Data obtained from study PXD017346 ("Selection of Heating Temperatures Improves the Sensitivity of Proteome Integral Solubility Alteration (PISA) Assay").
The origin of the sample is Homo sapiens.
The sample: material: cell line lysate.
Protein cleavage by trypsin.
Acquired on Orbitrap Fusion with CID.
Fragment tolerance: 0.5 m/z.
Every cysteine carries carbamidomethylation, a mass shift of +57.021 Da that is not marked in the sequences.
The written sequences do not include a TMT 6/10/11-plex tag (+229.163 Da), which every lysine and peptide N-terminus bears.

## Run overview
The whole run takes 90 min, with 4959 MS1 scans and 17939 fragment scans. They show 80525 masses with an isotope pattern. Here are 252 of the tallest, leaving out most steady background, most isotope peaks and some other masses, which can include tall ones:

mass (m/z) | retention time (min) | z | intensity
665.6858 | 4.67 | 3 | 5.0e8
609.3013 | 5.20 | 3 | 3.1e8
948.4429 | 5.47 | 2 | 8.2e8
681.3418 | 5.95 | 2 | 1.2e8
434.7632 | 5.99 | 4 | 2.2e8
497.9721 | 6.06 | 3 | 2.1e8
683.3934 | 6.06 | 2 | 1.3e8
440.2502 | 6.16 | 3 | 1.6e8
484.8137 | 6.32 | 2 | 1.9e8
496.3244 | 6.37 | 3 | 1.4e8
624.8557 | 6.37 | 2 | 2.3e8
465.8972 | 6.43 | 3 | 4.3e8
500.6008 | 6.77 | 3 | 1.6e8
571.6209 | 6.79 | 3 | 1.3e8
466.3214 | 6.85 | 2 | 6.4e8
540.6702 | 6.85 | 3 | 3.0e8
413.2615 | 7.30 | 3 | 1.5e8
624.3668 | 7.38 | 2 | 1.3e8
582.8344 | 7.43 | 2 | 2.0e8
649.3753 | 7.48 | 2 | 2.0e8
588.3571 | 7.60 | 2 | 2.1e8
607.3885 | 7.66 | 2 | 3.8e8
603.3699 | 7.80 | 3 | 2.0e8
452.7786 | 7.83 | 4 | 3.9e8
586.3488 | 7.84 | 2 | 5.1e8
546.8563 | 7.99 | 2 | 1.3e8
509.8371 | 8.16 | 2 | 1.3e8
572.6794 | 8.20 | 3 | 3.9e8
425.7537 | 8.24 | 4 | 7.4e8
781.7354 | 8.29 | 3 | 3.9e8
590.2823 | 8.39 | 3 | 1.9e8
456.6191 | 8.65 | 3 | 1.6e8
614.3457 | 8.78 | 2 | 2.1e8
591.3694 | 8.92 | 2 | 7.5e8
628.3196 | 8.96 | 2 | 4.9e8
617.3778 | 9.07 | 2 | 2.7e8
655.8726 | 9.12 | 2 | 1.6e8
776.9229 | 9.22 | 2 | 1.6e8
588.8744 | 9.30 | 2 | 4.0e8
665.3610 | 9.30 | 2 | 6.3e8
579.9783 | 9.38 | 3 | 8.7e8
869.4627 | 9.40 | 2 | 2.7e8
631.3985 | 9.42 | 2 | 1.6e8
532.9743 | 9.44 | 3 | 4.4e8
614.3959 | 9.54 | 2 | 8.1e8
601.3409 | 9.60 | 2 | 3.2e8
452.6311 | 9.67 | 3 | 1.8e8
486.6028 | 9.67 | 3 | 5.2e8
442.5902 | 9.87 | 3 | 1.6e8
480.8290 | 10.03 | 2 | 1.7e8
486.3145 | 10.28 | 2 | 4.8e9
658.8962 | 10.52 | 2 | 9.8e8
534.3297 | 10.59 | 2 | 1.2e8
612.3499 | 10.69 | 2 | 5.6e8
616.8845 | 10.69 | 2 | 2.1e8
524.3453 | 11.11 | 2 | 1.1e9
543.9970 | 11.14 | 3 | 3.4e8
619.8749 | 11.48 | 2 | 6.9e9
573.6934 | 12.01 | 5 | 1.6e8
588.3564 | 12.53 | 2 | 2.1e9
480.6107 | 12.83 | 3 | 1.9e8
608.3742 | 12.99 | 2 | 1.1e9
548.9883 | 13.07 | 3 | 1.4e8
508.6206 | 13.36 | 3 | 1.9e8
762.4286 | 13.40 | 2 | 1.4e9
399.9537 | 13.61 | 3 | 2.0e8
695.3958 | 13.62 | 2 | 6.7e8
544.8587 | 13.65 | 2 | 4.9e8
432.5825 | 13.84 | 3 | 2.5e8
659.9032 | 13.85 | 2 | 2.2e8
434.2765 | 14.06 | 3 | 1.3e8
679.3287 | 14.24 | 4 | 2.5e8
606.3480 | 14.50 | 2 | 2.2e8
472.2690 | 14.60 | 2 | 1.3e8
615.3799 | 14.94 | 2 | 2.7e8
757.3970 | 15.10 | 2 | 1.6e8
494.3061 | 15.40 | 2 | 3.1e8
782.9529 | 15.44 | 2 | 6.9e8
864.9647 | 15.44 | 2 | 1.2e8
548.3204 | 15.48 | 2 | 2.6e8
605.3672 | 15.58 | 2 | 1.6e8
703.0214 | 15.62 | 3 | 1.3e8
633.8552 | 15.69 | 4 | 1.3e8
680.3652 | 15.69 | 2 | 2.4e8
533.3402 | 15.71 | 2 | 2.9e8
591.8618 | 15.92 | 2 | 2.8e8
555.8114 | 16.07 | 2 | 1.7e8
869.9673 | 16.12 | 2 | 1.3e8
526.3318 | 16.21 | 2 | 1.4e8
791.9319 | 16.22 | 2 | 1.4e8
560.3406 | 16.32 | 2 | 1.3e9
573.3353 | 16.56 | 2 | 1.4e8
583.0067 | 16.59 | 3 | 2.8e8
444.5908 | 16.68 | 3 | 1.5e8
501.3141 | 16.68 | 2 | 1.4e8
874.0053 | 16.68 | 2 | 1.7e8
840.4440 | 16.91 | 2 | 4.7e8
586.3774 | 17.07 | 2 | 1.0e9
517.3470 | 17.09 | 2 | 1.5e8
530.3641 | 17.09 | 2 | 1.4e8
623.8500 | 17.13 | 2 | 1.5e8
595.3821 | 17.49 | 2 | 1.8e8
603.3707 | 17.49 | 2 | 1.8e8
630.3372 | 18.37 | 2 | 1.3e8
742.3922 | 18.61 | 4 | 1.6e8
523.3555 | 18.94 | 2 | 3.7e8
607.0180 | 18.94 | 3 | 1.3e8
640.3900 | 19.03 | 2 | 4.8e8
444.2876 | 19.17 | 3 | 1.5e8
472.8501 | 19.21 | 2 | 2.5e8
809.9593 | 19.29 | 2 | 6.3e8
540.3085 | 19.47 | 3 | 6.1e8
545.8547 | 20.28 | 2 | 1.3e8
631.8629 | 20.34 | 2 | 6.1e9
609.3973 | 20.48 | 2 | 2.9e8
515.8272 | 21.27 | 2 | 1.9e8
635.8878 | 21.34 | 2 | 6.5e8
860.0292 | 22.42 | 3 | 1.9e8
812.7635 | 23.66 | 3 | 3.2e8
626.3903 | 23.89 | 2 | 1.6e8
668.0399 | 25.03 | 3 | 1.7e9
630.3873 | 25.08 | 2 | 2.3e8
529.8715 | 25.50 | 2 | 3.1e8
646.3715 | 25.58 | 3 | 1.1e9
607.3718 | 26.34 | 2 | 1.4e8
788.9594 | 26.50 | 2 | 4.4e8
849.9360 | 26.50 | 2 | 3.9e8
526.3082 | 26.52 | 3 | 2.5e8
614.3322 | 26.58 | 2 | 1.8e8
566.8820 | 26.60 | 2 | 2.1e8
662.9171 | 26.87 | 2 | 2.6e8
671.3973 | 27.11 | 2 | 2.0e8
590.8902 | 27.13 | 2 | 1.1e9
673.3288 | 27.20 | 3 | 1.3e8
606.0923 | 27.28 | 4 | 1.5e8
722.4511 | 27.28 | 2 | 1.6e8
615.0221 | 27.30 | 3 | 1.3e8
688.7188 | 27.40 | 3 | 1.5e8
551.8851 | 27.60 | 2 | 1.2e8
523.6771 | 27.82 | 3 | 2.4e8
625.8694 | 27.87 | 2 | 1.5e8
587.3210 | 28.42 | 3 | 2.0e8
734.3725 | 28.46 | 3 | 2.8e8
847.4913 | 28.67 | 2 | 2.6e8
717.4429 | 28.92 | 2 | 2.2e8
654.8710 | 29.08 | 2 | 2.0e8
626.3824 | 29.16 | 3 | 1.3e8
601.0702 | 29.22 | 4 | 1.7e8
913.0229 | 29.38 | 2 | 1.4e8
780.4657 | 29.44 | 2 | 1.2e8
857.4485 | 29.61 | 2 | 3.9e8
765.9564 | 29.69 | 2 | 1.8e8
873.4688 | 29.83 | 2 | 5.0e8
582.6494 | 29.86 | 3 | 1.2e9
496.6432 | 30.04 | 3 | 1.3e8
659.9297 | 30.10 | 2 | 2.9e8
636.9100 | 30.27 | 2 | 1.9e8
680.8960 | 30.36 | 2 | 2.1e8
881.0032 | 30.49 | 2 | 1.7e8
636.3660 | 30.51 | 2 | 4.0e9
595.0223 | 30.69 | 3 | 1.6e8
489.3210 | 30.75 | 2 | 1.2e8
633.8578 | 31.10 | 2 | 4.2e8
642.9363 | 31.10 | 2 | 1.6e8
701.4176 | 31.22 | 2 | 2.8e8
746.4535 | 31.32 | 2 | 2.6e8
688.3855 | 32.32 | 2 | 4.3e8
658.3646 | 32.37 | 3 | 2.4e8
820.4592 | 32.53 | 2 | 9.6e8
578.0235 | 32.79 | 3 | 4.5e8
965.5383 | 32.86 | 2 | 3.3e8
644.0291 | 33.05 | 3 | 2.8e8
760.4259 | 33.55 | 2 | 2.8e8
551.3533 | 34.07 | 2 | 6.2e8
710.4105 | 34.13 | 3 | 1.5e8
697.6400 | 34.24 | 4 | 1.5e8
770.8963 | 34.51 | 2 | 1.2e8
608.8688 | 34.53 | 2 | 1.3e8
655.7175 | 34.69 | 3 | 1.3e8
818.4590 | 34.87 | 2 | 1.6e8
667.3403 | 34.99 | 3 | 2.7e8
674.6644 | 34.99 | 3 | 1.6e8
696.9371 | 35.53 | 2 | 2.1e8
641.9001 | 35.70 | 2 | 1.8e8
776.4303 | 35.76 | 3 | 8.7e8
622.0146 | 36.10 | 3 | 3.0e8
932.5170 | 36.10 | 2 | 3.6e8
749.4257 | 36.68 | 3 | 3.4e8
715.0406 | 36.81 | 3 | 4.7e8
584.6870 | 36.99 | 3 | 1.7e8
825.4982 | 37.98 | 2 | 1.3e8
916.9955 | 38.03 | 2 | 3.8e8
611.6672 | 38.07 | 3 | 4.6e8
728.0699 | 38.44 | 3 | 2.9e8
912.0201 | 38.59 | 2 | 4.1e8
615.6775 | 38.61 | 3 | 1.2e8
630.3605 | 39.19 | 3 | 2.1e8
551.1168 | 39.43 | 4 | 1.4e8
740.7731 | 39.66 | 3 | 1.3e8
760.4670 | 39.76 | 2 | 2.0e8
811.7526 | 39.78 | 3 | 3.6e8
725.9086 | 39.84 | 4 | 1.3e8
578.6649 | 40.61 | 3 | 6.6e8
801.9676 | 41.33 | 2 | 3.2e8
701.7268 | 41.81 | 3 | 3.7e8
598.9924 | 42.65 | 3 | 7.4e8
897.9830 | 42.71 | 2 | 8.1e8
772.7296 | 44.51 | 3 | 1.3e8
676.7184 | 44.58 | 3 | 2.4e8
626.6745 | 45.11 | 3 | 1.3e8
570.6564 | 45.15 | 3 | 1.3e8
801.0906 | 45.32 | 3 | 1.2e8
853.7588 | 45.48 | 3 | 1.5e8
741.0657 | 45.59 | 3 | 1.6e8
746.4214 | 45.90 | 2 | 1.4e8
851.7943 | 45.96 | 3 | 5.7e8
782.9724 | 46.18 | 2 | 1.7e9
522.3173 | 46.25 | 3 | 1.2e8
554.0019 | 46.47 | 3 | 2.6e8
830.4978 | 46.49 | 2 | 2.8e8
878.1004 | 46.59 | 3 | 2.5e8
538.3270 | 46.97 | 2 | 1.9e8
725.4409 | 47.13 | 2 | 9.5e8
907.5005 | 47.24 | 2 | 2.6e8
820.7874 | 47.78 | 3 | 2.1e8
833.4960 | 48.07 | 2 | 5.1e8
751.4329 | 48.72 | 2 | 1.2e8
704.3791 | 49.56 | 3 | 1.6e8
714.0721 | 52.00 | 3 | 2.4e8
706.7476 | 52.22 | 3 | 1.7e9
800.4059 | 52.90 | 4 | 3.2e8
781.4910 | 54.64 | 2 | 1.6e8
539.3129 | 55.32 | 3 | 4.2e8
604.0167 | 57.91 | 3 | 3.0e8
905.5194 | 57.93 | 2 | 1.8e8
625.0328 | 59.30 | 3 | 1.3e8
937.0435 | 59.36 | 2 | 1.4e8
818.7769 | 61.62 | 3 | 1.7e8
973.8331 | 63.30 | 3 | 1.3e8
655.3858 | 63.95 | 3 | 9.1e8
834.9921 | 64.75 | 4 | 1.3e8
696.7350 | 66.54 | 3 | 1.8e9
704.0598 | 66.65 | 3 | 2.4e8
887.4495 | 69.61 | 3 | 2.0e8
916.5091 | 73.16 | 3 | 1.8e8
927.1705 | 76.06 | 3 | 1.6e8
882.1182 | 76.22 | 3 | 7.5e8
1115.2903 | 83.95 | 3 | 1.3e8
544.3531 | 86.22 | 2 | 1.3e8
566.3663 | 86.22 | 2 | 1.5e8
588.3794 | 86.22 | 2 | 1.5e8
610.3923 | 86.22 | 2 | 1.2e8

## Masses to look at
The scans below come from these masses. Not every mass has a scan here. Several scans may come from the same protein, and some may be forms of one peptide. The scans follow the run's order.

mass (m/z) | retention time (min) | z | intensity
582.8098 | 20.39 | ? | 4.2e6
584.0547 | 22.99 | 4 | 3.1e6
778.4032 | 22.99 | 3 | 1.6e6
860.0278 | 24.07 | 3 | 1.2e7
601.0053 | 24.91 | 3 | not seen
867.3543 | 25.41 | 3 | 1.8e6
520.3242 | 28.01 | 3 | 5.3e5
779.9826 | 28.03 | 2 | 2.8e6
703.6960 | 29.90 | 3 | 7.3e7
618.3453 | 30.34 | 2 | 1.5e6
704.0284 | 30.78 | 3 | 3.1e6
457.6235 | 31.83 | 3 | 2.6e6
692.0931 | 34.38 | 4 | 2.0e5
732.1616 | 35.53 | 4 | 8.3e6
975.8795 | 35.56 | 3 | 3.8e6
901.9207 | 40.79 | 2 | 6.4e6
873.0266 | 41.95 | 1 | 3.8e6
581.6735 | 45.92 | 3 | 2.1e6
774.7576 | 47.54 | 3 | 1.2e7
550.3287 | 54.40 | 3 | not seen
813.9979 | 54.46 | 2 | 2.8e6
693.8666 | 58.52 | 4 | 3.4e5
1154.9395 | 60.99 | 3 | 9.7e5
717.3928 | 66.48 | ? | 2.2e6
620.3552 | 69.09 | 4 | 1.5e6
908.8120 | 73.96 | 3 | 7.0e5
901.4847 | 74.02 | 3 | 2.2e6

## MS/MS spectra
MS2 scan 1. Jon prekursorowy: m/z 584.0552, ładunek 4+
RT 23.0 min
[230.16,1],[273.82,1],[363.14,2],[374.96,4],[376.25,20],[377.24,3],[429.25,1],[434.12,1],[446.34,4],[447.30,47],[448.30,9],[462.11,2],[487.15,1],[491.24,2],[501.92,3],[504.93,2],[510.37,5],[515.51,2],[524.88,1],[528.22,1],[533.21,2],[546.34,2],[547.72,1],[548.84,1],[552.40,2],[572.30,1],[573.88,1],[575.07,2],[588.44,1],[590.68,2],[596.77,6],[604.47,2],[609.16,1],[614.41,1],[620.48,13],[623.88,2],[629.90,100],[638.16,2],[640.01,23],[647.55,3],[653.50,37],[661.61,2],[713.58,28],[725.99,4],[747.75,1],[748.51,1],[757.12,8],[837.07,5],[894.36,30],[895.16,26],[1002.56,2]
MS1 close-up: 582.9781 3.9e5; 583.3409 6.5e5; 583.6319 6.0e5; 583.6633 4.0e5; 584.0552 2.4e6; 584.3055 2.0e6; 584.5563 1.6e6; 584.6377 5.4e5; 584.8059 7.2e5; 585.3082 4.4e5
Assigned peaks:
* 376.25 = y1
* 377.24 = y1 iso1
* 447.30 = y2
* 448.30 = y2 iso1
* 546.34 = y3
* 604.47 = b11^2
* 620.48 = y9^2
* 640.01 = b12^2
* 661.61 = y4
* 713.58 = b13^2
* 757.12 = b14^2
* 837.07 = b15^2
* 894.36 = b16^2
Likeliest peptide: AAAGDLGGDHLAFSCDVAK
Estimated probability: 0.99

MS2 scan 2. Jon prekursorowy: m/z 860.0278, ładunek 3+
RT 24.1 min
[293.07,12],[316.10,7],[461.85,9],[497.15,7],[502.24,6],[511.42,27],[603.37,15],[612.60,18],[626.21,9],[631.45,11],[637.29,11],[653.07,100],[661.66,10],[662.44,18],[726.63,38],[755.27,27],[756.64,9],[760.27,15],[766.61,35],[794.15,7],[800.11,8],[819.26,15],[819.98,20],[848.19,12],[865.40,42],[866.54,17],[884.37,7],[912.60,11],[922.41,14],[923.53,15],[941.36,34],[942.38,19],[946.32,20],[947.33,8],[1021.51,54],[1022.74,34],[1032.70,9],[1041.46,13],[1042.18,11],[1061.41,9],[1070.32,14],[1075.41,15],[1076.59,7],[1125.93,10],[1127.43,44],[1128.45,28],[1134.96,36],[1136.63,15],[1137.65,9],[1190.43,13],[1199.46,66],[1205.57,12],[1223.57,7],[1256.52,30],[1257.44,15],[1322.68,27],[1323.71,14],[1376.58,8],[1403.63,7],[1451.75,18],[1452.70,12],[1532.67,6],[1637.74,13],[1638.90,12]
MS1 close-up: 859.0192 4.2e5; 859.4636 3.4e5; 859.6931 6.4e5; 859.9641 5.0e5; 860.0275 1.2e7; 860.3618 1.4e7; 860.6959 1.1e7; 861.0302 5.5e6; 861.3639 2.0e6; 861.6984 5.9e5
Assigned peaks:
* 293.07 = y2-H2O
* 461.85 = b6^2
* 497.15 = y4
* 511.42 = b7^2
* 626.21 = y5
* 637.29 = b3
* 653.07 = b10-H2O^2
* 726.63 = b11^2
* 755.27 = y6
* 819.26 = b13^2
* 848.19 = b14^2
* 865.40 = b5
* 866.54 = b5 iso1
* 884.37 = y7
* 912.60 = b15^2
* 922.41 = b6
* 941.36 = y8
* 942.38 = y8 iso1
* 1021.51 = b7
* 1032.70 = b17-H2O^2
* 1041.46 = b17^2
* 1070.32 = y9
* 1127.43 = y10
* 1128.45 = y10 iso1
* 1134.96 = b19^2
* 1136.63 = b8
* 1137.65 = b8 iso1
* 1199.46 = b20^2
* 1205.57 = b9-H2O
* 1223.57 = b9
* 1256.52 = y11
* 1257.44 = y11 iso1
* 1322.68 = b10
* 1323.71 = b10 iso1
* 1451.75 = b11
* 1452.70 = b11 iso1
* 1637.74 = b13
* 1638.90 = b13 iso1
Likeliest peptide: DYEEVGVDSVEGEGEEEGEEY
Estimated probability: 0.99

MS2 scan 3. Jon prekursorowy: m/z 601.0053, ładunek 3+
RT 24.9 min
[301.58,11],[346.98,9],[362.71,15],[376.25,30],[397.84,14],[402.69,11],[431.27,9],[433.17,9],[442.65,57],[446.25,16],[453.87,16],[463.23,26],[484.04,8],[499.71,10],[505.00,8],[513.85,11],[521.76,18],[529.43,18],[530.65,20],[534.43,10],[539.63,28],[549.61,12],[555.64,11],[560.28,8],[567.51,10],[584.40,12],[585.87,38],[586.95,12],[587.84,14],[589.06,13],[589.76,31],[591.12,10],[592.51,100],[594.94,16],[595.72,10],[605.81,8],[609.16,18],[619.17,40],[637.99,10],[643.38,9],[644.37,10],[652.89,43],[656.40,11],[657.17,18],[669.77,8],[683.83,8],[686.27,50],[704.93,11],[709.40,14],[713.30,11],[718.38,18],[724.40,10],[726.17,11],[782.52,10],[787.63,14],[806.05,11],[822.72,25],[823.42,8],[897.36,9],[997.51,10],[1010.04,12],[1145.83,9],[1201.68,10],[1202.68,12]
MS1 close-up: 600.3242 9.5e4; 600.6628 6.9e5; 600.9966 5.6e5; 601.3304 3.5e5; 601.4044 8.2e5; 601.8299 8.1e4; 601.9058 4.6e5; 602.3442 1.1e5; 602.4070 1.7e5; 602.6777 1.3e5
Assigned peaks:
* 362.71 = b4^2
* 376.25 = y1
* 402.69 = y5^2
* 442.65 = b5^2
* 446.25 = y2-NH3
* 463.23 = y2
* 539.63 = y7^2
* 592.51 = b8-H2O^2
* 644.37 = y9^2
* 657.17 = y4
* 669.77 = b9^2
* 713.30 = b10^2
* 724.40 = b4
* 997.51 = b6
* 1201.68 = b8
Likeliest peptide: HFPICIFGHSK
Estimated probability: 0.99

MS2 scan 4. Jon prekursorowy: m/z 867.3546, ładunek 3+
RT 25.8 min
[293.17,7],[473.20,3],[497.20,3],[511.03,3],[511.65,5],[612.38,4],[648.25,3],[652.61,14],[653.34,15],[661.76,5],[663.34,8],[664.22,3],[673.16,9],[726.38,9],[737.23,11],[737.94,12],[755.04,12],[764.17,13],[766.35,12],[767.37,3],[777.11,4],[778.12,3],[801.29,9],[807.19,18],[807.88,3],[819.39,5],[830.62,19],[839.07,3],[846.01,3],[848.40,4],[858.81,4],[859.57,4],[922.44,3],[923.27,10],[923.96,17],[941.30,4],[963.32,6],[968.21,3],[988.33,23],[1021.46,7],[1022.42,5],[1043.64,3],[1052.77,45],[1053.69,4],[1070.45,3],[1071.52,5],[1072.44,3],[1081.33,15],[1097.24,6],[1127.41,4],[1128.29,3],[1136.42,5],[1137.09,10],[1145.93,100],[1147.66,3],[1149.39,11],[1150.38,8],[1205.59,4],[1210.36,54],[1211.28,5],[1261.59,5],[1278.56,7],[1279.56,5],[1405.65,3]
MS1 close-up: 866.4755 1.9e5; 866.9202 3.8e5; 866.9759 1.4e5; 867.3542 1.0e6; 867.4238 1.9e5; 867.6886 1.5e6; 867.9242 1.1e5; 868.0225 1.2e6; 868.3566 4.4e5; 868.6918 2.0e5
Assigned peaks:
* 293.17 = y2-H2O
* 497.20 = y4
* 726.38 = b11^2
* 737.23 = y6-H2O
* 755.04 = b12^2 or y6
* 766.35 = b4
* 767.37 = b4 iso1
* 830.62 = b13^2
* 922.44 = b6
* 923.27 = y8-H2O or b15^2
* 941.30 = y8
* 988.33 = b16^2
* 1021.46 = b7
* 1022.42 = b7 iso1
* 1052.77 = b17^2
* 1081.33 = b18^2
* 1145.93 = b19^2
* 1149.39 = y10
* 1150.38 = y10 iso1
* 1205.59 = b9-H2O
* 1210.36 = b20^2
* 1278.56 = y11
* 1279.56 = y11 iso1
Likeliest peptide: DYEEVGVDSVEGEGEEEGEEY and a sodium ion in place of a proton (+21.982 Da), position not fixed by the fragments
Estimated probability: 0.40
Other candidates: something else (prob. 0.60)

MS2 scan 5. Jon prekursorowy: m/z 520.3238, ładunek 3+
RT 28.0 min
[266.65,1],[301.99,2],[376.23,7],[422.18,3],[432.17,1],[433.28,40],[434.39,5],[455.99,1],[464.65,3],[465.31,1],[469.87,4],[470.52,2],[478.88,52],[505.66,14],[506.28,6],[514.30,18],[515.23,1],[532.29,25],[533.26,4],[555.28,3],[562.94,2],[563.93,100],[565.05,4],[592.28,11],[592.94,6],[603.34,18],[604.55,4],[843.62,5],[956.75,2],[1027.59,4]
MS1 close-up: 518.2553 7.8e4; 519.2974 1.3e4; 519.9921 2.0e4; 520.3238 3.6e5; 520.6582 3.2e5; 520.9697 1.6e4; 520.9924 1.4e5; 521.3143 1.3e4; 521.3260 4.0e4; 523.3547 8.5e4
Assigned peaks:
* 376.23 = y1
* 422.18 = b6^2
* 433.28 = y2
* 434.39 = y2 iso1
* 469.87 = b7-H2O^2
* 478.88 = b7^2
* 505.66 = b8-H2O^2 or b8-NH3^2
* 532.29 = y3
* 533.26 = y3 iso1
* 563.93 = b9^2
* 592.28 = b10^2
* 603.34 = y4
* 843.62 = b6
* 1027.59 = b8
Likeliest peptide: LSIEGNIAVGK
Estimated probability: 0.99

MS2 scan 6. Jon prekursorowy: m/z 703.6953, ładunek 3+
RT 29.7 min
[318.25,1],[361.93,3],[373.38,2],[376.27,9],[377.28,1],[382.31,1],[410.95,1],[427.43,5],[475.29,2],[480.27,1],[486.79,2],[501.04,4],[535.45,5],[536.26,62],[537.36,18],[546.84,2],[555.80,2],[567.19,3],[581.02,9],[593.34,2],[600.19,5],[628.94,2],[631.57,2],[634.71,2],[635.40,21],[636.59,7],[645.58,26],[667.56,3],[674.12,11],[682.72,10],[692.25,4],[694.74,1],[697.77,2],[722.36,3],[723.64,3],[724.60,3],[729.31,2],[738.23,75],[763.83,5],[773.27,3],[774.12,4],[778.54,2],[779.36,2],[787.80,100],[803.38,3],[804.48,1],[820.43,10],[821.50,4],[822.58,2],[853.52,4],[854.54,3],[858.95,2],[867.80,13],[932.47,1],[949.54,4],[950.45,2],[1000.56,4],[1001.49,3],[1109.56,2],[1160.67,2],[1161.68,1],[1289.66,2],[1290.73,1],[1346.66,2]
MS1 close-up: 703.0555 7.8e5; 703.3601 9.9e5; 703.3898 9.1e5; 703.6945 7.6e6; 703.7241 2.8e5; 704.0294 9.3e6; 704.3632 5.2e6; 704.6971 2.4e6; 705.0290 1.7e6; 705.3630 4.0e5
Assigned peaks:
* 361.93 = b4^2
* 376.27 = y1
* 377.28 = y1 iso1
* 427.43 = b5^2
* 475.29 = y6^2
* 501.04 = b6^2
* 536.26 = y2
* 537.36 = y2 iso1
* 581.02 = b7^2
* 628.94 = y8^2
* 635.40 = y3
* 636.59 = y3 iso1
* 645.58 = b8^2
* 674.12 = b9^2
* 722.36 = b4
* 738.23 = b10^2
* 778.54 = b11-H2O^2
* 787.80 = b11^2
* 820.43 = y5
* 821.50 = y5 iso1
* 853.52 = b5
* 854.54 = b5 iso1
* 867.80 = b12^2
* 949.54 = y6
* 950.45 = y6 iso1
* 1000.56 = b6
* 1001.49 = b6 iso1
* 1109.56 = y7
* 1160.67 = b7
* 1161.68 = b7 iso1
* 1289.66 = b8
* 1290.73 = b8 iso1
* 1346.66 = b9
Likeliest peptide: LHLEMFCEGQVCK
Estimated probability: 0.99

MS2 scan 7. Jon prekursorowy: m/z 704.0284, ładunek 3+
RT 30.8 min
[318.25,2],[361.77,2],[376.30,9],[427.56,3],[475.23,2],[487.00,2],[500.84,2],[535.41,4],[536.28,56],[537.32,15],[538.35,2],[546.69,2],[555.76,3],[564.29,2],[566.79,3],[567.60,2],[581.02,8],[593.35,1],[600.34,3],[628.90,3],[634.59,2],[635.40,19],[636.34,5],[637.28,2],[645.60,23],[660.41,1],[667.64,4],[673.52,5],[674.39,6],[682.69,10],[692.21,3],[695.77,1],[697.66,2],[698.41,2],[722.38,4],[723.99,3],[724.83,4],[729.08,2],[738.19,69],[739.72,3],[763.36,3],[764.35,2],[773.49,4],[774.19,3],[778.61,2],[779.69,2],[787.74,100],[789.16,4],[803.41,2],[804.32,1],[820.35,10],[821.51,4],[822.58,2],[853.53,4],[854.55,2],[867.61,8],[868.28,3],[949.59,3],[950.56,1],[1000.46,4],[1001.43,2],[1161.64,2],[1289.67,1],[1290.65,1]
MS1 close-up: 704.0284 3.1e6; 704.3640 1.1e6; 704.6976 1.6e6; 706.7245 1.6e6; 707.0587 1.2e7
Assigned peaks:
* 318.25 = y3^2
* 361.77 = b4^2
* 376.30 = y1
* 500.84 = b6^2
* 536.28 = y2
* 537.32 = y2 iso1
* 555.76 = y7^2
* 581.02 = b7^2
* 593.35 = b3
* 628.90 = y8^2
* 635.40 = y3
* 645.60 = b8^2
* 722.38 = b4
* 738.19 = b10^2
* 763.36 = y4
* 787.74 = b11^2
* 803.41 = y5-NH3
* 820.35 = y5
* 821.51 = y5 iso1
* 853.53 = b5
* 854.55 = b5 iso1
* 867.61 = b12^2
* 949.59 = y6
* 950.56 = y6 iso1
* 1000.46 = b6
* 1001.43 = b6 iso1
Likeliest peptide: LHLEMFCEGQVCK isolated at M+1
Estimated probability: 0.99

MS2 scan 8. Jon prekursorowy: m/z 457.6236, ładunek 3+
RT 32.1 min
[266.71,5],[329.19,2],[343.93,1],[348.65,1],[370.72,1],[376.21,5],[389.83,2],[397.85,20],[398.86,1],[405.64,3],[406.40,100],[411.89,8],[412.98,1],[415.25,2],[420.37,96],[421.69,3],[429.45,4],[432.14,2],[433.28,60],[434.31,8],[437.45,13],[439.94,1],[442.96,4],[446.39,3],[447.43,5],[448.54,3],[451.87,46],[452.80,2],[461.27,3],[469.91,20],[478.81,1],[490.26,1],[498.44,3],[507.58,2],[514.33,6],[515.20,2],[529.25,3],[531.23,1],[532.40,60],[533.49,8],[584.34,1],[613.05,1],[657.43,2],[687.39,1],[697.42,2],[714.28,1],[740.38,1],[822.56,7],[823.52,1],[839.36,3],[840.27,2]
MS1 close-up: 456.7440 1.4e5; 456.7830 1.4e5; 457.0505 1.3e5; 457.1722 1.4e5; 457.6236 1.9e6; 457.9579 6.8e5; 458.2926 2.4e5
Assigned peaks:
* 266.71 = y3^2
* 376.21 = y1
* 415.25 = y2-H2O
* 420.37 = b5^2
* 421.69 = y6^2
* 433.28 = y2
* 434.31 = y2 iso1
* 451.87 = precursor-H2O^3
* 469.91 = b6^2
* 498.44 = b7^2
* 514.33 = y3-H2O
* 515.20 = y3-H2O iso1
* 529.25 = b2
* 532.40 = y3
* 533.49 = y3 iso1
* 740.38 = b4
* 839.36 = b5
Likeliest peptide: LWQT[Dehydrated]VVGK
Estimated probability: 0.90

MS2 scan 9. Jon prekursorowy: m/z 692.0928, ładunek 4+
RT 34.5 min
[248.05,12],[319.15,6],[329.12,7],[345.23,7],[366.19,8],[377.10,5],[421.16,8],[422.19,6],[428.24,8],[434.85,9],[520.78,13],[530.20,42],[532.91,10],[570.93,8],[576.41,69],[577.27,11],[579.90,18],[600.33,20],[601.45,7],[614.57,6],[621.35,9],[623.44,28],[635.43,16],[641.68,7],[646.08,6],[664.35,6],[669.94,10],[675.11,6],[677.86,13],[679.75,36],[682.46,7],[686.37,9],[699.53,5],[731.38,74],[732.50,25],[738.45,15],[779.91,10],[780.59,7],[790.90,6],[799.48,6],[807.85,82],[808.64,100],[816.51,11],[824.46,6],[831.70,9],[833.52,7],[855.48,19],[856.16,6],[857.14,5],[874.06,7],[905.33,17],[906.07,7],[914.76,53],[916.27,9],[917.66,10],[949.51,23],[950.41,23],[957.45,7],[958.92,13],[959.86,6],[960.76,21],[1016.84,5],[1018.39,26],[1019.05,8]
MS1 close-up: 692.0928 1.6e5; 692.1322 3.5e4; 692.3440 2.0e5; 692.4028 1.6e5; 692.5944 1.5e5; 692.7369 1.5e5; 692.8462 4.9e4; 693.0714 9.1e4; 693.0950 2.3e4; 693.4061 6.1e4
Assigned peaks:
* 319.15 = y3
* 345.23 = b1
* 366.19 = y7^2 or b4^2
* 434.85 = y8^2
* 576.41 = y10^2
* 731.38 = y7 or b4
* 807.85 = b12^2 or y21^3
* 816.51 = b19^3 or a5
* 855.48 = y15^2
* 905.33 = y16^2
* 949.51 = b14^2
* 957.45 = b6
* 1018.39 = y18^2 or b15^2
Likeliest peptide: DPECLLVATDRDPWHPLSDGSR
Estimated probability: 0.99

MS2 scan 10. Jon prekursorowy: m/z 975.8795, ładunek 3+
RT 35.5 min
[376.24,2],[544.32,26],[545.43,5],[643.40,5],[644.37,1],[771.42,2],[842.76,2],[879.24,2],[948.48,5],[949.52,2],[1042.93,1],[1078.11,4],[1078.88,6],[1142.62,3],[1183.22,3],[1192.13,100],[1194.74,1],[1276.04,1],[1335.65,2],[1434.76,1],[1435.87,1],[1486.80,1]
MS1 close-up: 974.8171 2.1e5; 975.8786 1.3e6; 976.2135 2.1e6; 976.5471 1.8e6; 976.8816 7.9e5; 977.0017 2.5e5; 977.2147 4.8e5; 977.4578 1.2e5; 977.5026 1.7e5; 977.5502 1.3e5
Assigned peaks:
* 376.24 = y1
* 544.32 = y3
* 545.43 = y3 iso1
* 643.40 = y4
* 644.37 = y4 iso1
* 771.42 = y5
* 879.24 = b16^2
* 948.48 = b7
* 949.52 = b7 iso1
* 1078.11 = b20^2
* 1192.13 = b22^2
* 1486.80 = b13
Likeliest peptide: MQGSITTPGSIALAQAQAQAQVPAK
Estimated probability: 0.90

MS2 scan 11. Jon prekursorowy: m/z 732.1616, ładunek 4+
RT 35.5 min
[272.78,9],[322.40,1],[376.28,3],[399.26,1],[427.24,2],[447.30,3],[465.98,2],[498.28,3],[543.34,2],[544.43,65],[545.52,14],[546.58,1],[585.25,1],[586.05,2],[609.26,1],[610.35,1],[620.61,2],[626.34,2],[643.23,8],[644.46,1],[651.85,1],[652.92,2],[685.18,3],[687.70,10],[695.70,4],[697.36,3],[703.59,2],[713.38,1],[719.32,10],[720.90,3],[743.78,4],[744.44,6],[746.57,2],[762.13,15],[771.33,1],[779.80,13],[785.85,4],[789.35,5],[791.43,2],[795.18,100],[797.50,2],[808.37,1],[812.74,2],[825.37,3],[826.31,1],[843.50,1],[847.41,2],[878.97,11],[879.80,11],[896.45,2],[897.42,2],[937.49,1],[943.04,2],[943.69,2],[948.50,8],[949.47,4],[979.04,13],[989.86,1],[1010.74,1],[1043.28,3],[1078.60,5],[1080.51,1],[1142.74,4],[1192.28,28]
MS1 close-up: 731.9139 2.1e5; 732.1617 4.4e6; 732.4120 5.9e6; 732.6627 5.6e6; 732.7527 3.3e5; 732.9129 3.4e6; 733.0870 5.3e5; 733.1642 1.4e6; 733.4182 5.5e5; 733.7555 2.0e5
Same neutral mass as scan 10, in a different charge state and at about the same time. The peaks in common include that scan's b7, b16^2, y1 and y3.
Assigned peaks:
* 272.78 = y3^2
* 376.28 = y1
* 447.30 = y2
* 544.43 = y3
* 545.52 = y3 iso1
* 626.34 = y4-NH3
* 685.18 = y11^2
* 687.70 = b12^2
* 746.57 = b5
* 779.80 = b14^2
* 878.97 = b16^2
* 948.50 = b7
* 949.47 = b7 iso1
Likeliest peptide: MQGSITTPGSIALAQAQAQAQVPAK
Estimated probability: 0.99

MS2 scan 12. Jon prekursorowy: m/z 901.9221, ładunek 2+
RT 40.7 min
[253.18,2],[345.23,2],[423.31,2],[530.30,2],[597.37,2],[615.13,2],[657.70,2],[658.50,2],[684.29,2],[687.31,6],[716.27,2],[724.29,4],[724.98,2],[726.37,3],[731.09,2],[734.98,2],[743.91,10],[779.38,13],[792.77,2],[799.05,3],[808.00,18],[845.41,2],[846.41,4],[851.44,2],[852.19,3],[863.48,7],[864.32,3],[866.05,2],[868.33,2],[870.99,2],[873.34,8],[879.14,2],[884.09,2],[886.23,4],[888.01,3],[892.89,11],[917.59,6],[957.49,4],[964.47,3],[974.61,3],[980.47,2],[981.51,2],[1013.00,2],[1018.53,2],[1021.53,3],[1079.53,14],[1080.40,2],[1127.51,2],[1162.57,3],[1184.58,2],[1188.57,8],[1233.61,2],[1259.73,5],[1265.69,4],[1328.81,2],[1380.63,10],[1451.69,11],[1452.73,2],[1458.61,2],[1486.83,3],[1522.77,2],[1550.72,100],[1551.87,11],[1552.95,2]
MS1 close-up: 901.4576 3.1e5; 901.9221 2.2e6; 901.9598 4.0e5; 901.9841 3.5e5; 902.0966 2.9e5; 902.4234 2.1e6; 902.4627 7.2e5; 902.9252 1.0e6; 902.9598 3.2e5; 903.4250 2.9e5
Assigned peaks:
* 253.18 = y2
* 345.23 = b1
* 423.31 = y4
* 530.30 = b3
* 716.27 = b4
* 724.29 = y6
* 845.41 = b5-H2O
* 846.41 = b5-NH3
* 863.48 = b5
* 864.32 = b5 iso1
* 892.89 = precursor-H2O^2
* 964.47 = b6
* 1079.53 = b7
* 1080.40 = b7 iso1
* 1265.69 = b8
* 1380.63 = b9
* 1451.69 = b10
* 1452.73 = b10 iso1
* 1458.61 = y12
* 1522.77 = a11
* 1550.72 = b11
* 1551.87 = b11 iso1
Likeliest peptide: DGQWFTDWDAVPH
Estimated probability: 0.99

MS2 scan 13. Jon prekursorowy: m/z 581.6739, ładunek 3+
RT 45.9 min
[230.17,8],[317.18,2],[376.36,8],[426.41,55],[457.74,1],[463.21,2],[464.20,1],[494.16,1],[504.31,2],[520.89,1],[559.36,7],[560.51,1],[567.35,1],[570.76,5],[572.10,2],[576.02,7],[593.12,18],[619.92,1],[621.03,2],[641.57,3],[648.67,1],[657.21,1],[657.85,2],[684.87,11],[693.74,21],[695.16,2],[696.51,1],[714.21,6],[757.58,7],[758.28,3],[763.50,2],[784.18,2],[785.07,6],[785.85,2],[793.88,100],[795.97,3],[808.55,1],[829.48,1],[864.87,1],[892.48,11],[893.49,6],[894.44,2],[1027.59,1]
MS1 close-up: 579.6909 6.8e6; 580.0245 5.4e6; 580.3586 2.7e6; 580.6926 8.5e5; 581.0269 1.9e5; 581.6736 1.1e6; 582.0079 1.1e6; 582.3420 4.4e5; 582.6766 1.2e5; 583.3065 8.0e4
Assigned peaks:
* 317.18 = b1
* 376.36 = y1
* 559.36 = b3
* 560.51 = b3 iso1
* 570.76 = b8^2
* 576.02 = precursor-H2O^3
* 593.12 = y8^2
* 657.85 = y9^2
* 684.87 = b10^2
* 714.21 = y10^2
Likeliest peptide: SIEGFEILVQK, carrying a sodium ion in place of a proton (+21.982 Da) at an undetermined site
Estimated probability: 0.40
Other candidates: something else (prob. 0.60)

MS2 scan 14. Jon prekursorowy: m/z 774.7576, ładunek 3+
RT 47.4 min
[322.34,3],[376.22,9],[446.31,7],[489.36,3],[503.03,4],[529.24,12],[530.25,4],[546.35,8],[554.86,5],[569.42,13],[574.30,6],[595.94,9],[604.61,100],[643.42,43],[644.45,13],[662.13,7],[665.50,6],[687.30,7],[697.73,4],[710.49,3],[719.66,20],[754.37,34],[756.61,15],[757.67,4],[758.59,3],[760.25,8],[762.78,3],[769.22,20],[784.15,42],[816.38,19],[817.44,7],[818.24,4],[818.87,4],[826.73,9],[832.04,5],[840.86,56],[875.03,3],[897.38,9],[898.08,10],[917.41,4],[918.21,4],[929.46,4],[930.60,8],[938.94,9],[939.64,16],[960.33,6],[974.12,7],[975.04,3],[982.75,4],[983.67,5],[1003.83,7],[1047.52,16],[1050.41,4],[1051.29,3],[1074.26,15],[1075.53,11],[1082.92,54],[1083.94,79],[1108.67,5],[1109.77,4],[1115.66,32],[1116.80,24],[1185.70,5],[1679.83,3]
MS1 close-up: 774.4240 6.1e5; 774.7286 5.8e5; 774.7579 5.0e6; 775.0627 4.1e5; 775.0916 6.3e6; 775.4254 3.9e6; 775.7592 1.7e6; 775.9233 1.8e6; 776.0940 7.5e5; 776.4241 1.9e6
Assigned peaks: none
Likeliest peptide: unassigned

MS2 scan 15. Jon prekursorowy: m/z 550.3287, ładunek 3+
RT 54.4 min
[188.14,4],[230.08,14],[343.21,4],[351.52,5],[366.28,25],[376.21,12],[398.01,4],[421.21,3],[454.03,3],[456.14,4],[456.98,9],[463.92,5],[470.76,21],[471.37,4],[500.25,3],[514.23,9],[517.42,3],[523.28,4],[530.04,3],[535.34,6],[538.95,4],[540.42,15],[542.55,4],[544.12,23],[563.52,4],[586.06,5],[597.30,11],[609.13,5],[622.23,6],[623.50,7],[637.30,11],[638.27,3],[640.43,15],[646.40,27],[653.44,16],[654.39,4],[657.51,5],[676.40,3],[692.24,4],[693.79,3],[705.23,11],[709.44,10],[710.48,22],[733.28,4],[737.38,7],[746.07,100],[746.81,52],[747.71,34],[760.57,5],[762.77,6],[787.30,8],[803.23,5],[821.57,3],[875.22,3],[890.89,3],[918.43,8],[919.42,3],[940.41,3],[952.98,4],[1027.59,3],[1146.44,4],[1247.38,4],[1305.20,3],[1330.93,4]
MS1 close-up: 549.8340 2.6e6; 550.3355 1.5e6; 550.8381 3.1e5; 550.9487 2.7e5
Assigned peaks:
* 343.21 = b1
* 376.21 = y1
* 470.76 = b6^2
* 514.23 = b7^2
* 523.28 = y2
* 597.30 = y8^2
* 622.23 = y3
* 637.30 = b9^2
* 709.44 = y4
* 940.41 = b6
* 1027.59 = b7
Likeliest peptide: ILFVSESVFK and a sodium ion in place of a proton (+21.982 Da), position not fixed by the fragments
Estimated probability: 0.40
Other candidates: something else (prob. 0.60)

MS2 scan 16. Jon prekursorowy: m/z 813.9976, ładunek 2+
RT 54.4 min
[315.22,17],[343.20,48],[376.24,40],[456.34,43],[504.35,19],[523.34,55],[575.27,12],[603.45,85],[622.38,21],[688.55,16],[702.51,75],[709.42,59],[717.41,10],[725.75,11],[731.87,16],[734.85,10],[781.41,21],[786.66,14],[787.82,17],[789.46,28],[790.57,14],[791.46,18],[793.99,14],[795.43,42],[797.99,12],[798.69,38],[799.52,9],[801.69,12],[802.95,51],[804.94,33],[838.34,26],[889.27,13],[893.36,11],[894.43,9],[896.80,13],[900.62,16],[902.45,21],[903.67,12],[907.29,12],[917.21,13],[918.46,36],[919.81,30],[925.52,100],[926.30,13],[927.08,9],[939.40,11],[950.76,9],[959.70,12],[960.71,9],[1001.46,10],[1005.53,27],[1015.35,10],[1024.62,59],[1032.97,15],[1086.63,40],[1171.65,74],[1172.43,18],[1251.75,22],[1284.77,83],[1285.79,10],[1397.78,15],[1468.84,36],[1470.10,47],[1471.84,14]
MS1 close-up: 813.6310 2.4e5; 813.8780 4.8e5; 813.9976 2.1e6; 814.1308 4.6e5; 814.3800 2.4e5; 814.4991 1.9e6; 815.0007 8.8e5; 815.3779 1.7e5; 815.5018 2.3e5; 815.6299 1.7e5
Assigned peaks:
* 315.22 = a1
* 343.20 = b1
* 376.24 = y1
* 456.34 = b2
* 523.34 = y2
* 575.27 = a3
* 603.45 = b3
* 622.38 = y3
* 702.51 = b4
* 709.42 = y4
* 789.46 = b5
* 790.57 = b5 iso1
* 804.94 = precursor-H2O^2
* 838.34 = y5
* 900.62 = b6-H2O
* 918.46 = b6
* 925.52 = y6
* 1005.53 = b7
* 1024.62 = y7
* 1086.63 = b8-H2O
* 1171.65 = y8
* 1251.75 = b9
* 1284.77 = y9
* 1285.79 = y9 iso1
Likeliest peptide: ILFVSESVFK
Estimated probability: 0.99

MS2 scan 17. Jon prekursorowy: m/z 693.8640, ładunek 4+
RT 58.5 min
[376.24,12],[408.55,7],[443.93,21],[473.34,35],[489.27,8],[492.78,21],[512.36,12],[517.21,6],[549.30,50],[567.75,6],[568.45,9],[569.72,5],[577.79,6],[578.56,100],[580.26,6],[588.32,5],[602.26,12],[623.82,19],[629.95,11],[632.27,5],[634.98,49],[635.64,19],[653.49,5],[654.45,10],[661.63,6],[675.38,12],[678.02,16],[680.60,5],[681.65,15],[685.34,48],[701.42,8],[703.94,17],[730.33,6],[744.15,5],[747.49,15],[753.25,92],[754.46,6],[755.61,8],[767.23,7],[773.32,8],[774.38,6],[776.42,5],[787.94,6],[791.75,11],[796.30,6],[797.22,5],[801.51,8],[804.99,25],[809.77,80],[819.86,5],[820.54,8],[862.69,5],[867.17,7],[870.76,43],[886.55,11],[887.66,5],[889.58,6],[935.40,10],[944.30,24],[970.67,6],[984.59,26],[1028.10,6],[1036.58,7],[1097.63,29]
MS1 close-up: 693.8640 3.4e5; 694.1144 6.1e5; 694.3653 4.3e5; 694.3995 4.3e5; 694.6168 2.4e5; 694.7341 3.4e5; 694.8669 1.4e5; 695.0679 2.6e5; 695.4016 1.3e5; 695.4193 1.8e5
Assigned peaks:
* 443.93 = b6^2
* 489.27 = b2
* 578.56 = y10^2
* 602.26 = b3
* 629.95 = y16^3
* 634.98 = y11^2
* 701.42 = b4
* 753.25 = b11^2
* 755.61 = y13^2
* 809.77 = b12^2
* 819.86 = y14^2
* 870.76 = y15^2
* 886.55 = b6
* 887.66 = b6 iso1
* 944.30 = y16^2
* 1036.58 = y18^2
Likeliest peptide: QMLVNAFTEQILPHFSTEGPQR
Estimated probability: 0.99

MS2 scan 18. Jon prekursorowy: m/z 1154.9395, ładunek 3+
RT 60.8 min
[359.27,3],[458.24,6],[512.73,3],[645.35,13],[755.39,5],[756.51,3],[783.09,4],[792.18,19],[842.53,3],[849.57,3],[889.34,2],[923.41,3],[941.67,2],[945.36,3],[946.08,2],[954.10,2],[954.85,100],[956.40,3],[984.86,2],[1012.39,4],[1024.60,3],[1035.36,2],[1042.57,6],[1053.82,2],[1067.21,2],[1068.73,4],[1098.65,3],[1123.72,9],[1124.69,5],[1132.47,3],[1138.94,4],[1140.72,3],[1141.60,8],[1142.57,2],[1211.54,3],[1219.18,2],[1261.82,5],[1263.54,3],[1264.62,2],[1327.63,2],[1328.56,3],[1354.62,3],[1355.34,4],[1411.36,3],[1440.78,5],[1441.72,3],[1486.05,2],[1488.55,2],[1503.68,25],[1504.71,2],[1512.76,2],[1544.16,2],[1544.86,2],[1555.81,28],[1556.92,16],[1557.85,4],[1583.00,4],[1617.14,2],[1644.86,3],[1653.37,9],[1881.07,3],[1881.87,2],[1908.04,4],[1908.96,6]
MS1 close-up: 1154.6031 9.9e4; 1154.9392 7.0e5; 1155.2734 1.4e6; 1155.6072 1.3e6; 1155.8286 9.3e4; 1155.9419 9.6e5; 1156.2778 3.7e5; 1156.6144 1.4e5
Assigned peaks:
* 458.24 = b2
* 645.35 = y3
* 755.39 = b5
* 792.18 = y11^2
* 842.53 = b6
* 849.57 = y12^2
* 923.41 = b7-H2O
* 954.85 = y14^2
* 1024.60 = b8-H2O
* 1042.57 = b8
* 1068.73 = y16^2
* 1123.72 = b9-H2O
* 1124.69 = b9-H2O iso1
* 1141.60 = b9
* 1142.57 = b9 iso1
* 1261.82 = y19^2
* 1327.63 = b10
* 1354.62 = y21^2
* 1440.78 = b11
* 1441.72 = b11 iso1
* 1503.68 = y24^2
* 1555.81 = b12
* 1556.92 = b12 iso1
* 1881.07 = b15
* 1908.04 = y14
Likeliest peptide: EVPAESVTVWIDPLDATQEYTEDLRK
Estimated probability: 0.99

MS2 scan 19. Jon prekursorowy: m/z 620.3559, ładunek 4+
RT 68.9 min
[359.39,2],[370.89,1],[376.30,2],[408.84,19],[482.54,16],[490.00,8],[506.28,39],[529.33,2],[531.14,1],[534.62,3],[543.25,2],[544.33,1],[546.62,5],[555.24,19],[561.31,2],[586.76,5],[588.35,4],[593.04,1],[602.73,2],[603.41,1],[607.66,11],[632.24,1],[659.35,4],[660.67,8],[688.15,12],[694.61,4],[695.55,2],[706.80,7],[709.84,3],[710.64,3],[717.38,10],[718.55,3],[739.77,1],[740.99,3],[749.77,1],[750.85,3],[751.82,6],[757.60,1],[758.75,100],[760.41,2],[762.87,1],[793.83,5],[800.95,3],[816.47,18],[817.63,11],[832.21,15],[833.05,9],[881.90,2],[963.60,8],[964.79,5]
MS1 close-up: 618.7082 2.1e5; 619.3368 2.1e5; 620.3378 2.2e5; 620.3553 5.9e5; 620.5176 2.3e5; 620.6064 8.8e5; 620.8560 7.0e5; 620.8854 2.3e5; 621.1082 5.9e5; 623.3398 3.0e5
Assigned peaks:
* 376.30 = y1
* 482.54 = b7^2
* 506.28 = y10^3
* 555.24 = y11^3
* 588.35 = b4
* 659.35 = y3
* 660.67 = y8^2
* 694.61 = b11^2
* 709.84 = y9^2
* 717.38 = b5
* 718.55 = b5 iso1
* 750.85 = b12^2
* 758.75 = y10^2
* 816.47 = b6
* 817.63 = b6 iso1
* 832.21 = y11^2
* 963.60 = b7
* 964.79 = b7 iso1
Likeliest peptide: GLGMEVFPVDLIYRPWK
Estimated probability: 0.99

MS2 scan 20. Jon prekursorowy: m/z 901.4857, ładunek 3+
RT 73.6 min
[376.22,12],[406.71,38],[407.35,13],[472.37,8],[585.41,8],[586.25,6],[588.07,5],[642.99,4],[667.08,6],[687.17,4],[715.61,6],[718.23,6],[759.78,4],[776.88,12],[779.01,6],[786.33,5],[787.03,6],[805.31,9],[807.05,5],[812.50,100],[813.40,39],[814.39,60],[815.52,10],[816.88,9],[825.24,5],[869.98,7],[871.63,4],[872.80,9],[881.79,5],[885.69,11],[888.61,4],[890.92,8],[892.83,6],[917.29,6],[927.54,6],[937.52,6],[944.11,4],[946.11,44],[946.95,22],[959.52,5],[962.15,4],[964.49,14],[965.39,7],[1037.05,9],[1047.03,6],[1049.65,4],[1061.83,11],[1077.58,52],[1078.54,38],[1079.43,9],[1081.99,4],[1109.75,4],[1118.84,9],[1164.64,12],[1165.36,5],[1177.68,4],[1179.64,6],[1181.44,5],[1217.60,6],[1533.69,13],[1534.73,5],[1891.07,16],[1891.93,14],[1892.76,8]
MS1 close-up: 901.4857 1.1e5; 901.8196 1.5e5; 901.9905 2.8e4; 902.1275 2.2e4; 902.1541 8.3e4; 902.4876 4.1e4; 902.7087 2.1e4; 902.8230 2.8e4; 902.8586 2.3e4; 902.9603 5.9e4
Assigned peaks:
* 376.22 = y1
* 406.71 = y5^2
* 585.41 = y8^2
* 642.99 = y9^2
* 718.23 = b4
* 807.05 = b12-H2O^2
* 812.50 = y5
* 869.98 = y13^2
* 872.80 = b13^2
* 946.11 = b14^2
* 959.52 = y6
* 964.49 = b6
* 965.39 = b6 iso1
* 1049.65 = a7
* 1077.58 = b7
* 1078.54 = b7 iso1
* 1533.69 = b11
* 1534.73 = b11 iso1
* 1891.07 = b14
* 1891.93 = b14 iso1
Likeliest peptide: EDPFVFIPEDDPLFPPIEK
Estimated probability: 0.99

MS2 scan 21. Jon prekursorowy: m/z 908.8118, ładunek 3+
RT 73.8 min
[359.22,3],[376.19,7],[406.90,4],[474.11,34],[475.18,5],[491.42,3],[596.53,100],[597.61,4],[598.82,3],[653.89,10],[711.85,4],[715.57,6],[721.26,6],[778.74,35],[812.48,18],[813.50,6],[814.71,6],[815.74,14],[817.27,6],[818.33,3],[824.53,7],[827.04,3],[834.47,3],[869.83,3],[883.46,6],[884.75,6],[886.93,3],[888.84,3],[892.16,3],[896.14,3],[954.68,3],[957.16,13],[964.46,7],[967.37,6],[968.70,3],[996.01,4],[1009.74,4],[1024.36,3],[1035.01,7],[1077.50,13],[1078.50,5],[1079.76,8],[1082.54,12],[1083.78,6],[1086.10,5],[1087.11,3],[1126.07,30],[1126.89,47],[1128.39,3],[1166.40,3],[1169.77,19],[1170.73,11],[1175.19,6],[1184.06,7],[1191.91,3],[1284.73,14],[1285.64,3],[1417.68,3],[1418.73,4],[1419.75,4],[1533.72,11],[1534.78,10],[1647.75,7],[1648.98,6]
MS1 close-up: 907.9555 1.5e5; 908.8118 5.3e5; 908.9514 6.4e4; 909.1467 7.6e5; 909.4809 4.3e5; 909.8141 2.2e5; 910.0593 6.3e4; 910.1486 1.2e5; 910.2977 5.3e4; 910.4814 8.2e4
Assigned peaks: none
Likeliest peptide: none found

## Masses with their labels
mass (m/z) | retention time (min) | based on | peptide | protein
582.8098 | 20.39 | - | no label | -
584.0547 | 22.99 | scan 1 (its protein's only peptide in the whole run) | AAAGDLGGDHLAFSCDVAK | CBR4 (rests on one peptide)
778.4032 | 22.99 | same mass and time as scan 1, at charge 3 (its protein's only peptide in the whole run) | AAAGDLGGDHLAFSCDVAK | CBR4 (rests on one peptide)
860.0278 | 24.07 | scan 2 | DYEEVGVDSVEGEGEEEGEEY | TUBA1A (or a close relative)
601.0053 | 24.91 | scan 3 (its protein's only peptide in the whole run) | HFPICIFGHSK | PACS2 (rests on one peptide)
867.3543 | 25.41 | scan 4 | DYEEVGVDSVEGEGEEEGEEY and a sodium ion in place of a proton (+21.982 Da), position not fixed by the fragments (only a guess) | TUBA1A (or a close relative), if the peptide is right
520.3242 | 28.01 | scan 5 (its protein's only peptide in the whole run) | LSIEGNIAVGK | DGUOK (rests on one peptide)
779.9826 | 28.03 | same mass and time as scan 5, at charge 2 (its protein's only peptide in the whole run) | LSIEGNIAVGK | DGUOK (rests on one peptide)
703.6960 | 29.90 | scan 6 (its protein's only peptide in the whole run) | LHLEMFCEGQVCK | RBP7 (rests on one peptide)
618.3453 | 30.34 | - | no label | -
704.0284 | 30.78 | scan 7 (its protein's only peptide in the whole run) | LHLEMFCEGQVCK isolated at M+1 | RBP7 (rests on one peptide)
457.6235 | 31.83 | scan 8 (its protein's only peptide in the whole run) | LWQT[Dehydrated]VVGK | STRAP (rests on one peptide)
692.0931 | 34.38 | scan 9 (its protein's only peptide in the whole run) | DPECLLVATDRDPWHPLSDGSR | PDXP (rests on one peptide)
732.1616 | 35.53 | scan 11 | MQGSITTPGSIALAQAQAQAQVPAK | CNOT1
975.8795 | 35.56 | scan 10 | MQGSITTPGSIALAQAQAQAQVPAK | CNOT1
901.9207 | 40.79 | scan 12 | DGQWFTDWDAVPH | NSUN2
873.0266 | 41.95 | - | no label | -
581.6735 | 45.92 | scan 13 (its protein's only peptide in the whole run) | SIEGFEILVQK with a sodium ion in place of a proton (+21.982 Da); the site is not settled (only a guess) | MTM1, if the peptide is right (rests on one peptide)
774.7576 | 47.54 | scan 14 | no label | -
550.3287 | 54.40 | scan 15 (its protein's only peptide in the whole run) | ILFVSESVFK + a sodium ion in place of a proton (+21.982 Da) (site open) (only a guess) | BMAL1, if the peptide is right (rests on one peptide)
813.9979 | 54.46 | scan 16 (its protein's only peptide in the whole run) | ILFVSESVFK | BMAL1 (rests on one peptide)
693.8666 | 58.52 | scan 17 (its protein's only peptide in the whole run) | QMLVNAFTEQILPHFSTEGPQR | TP53I3 (rests on one peptide)
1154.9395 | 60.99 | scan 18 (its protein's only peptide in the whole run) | EVPAESVTVWIDPLDATQEYTEDLRK | BPNT2 (rests on one peptide)
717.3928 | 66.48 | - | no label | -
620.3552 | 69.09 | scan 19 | GLGMEVFPVDLIYRPWK | CNOT1
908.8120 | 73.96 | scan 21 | no label | -
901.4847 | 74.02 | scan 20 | EDPFVFIPEDDPLFPPIEK | NSUN2

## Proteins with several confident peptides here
- Scans 10, 11 and 19: 2 peptides of CCR4-NOT transcription complex subunit 1 (CNOT1, A5YKK6). These scans cover residues 384-400 and 1005-1029 of its 2376 residues.
- Scans 12 and 20: 2 peptides of RNA cytosine C(5)-methyltransferase NSUN2 (NSUN2, Q08J23). These scans cover residues 370-382 and 517-535 of its 767 residues.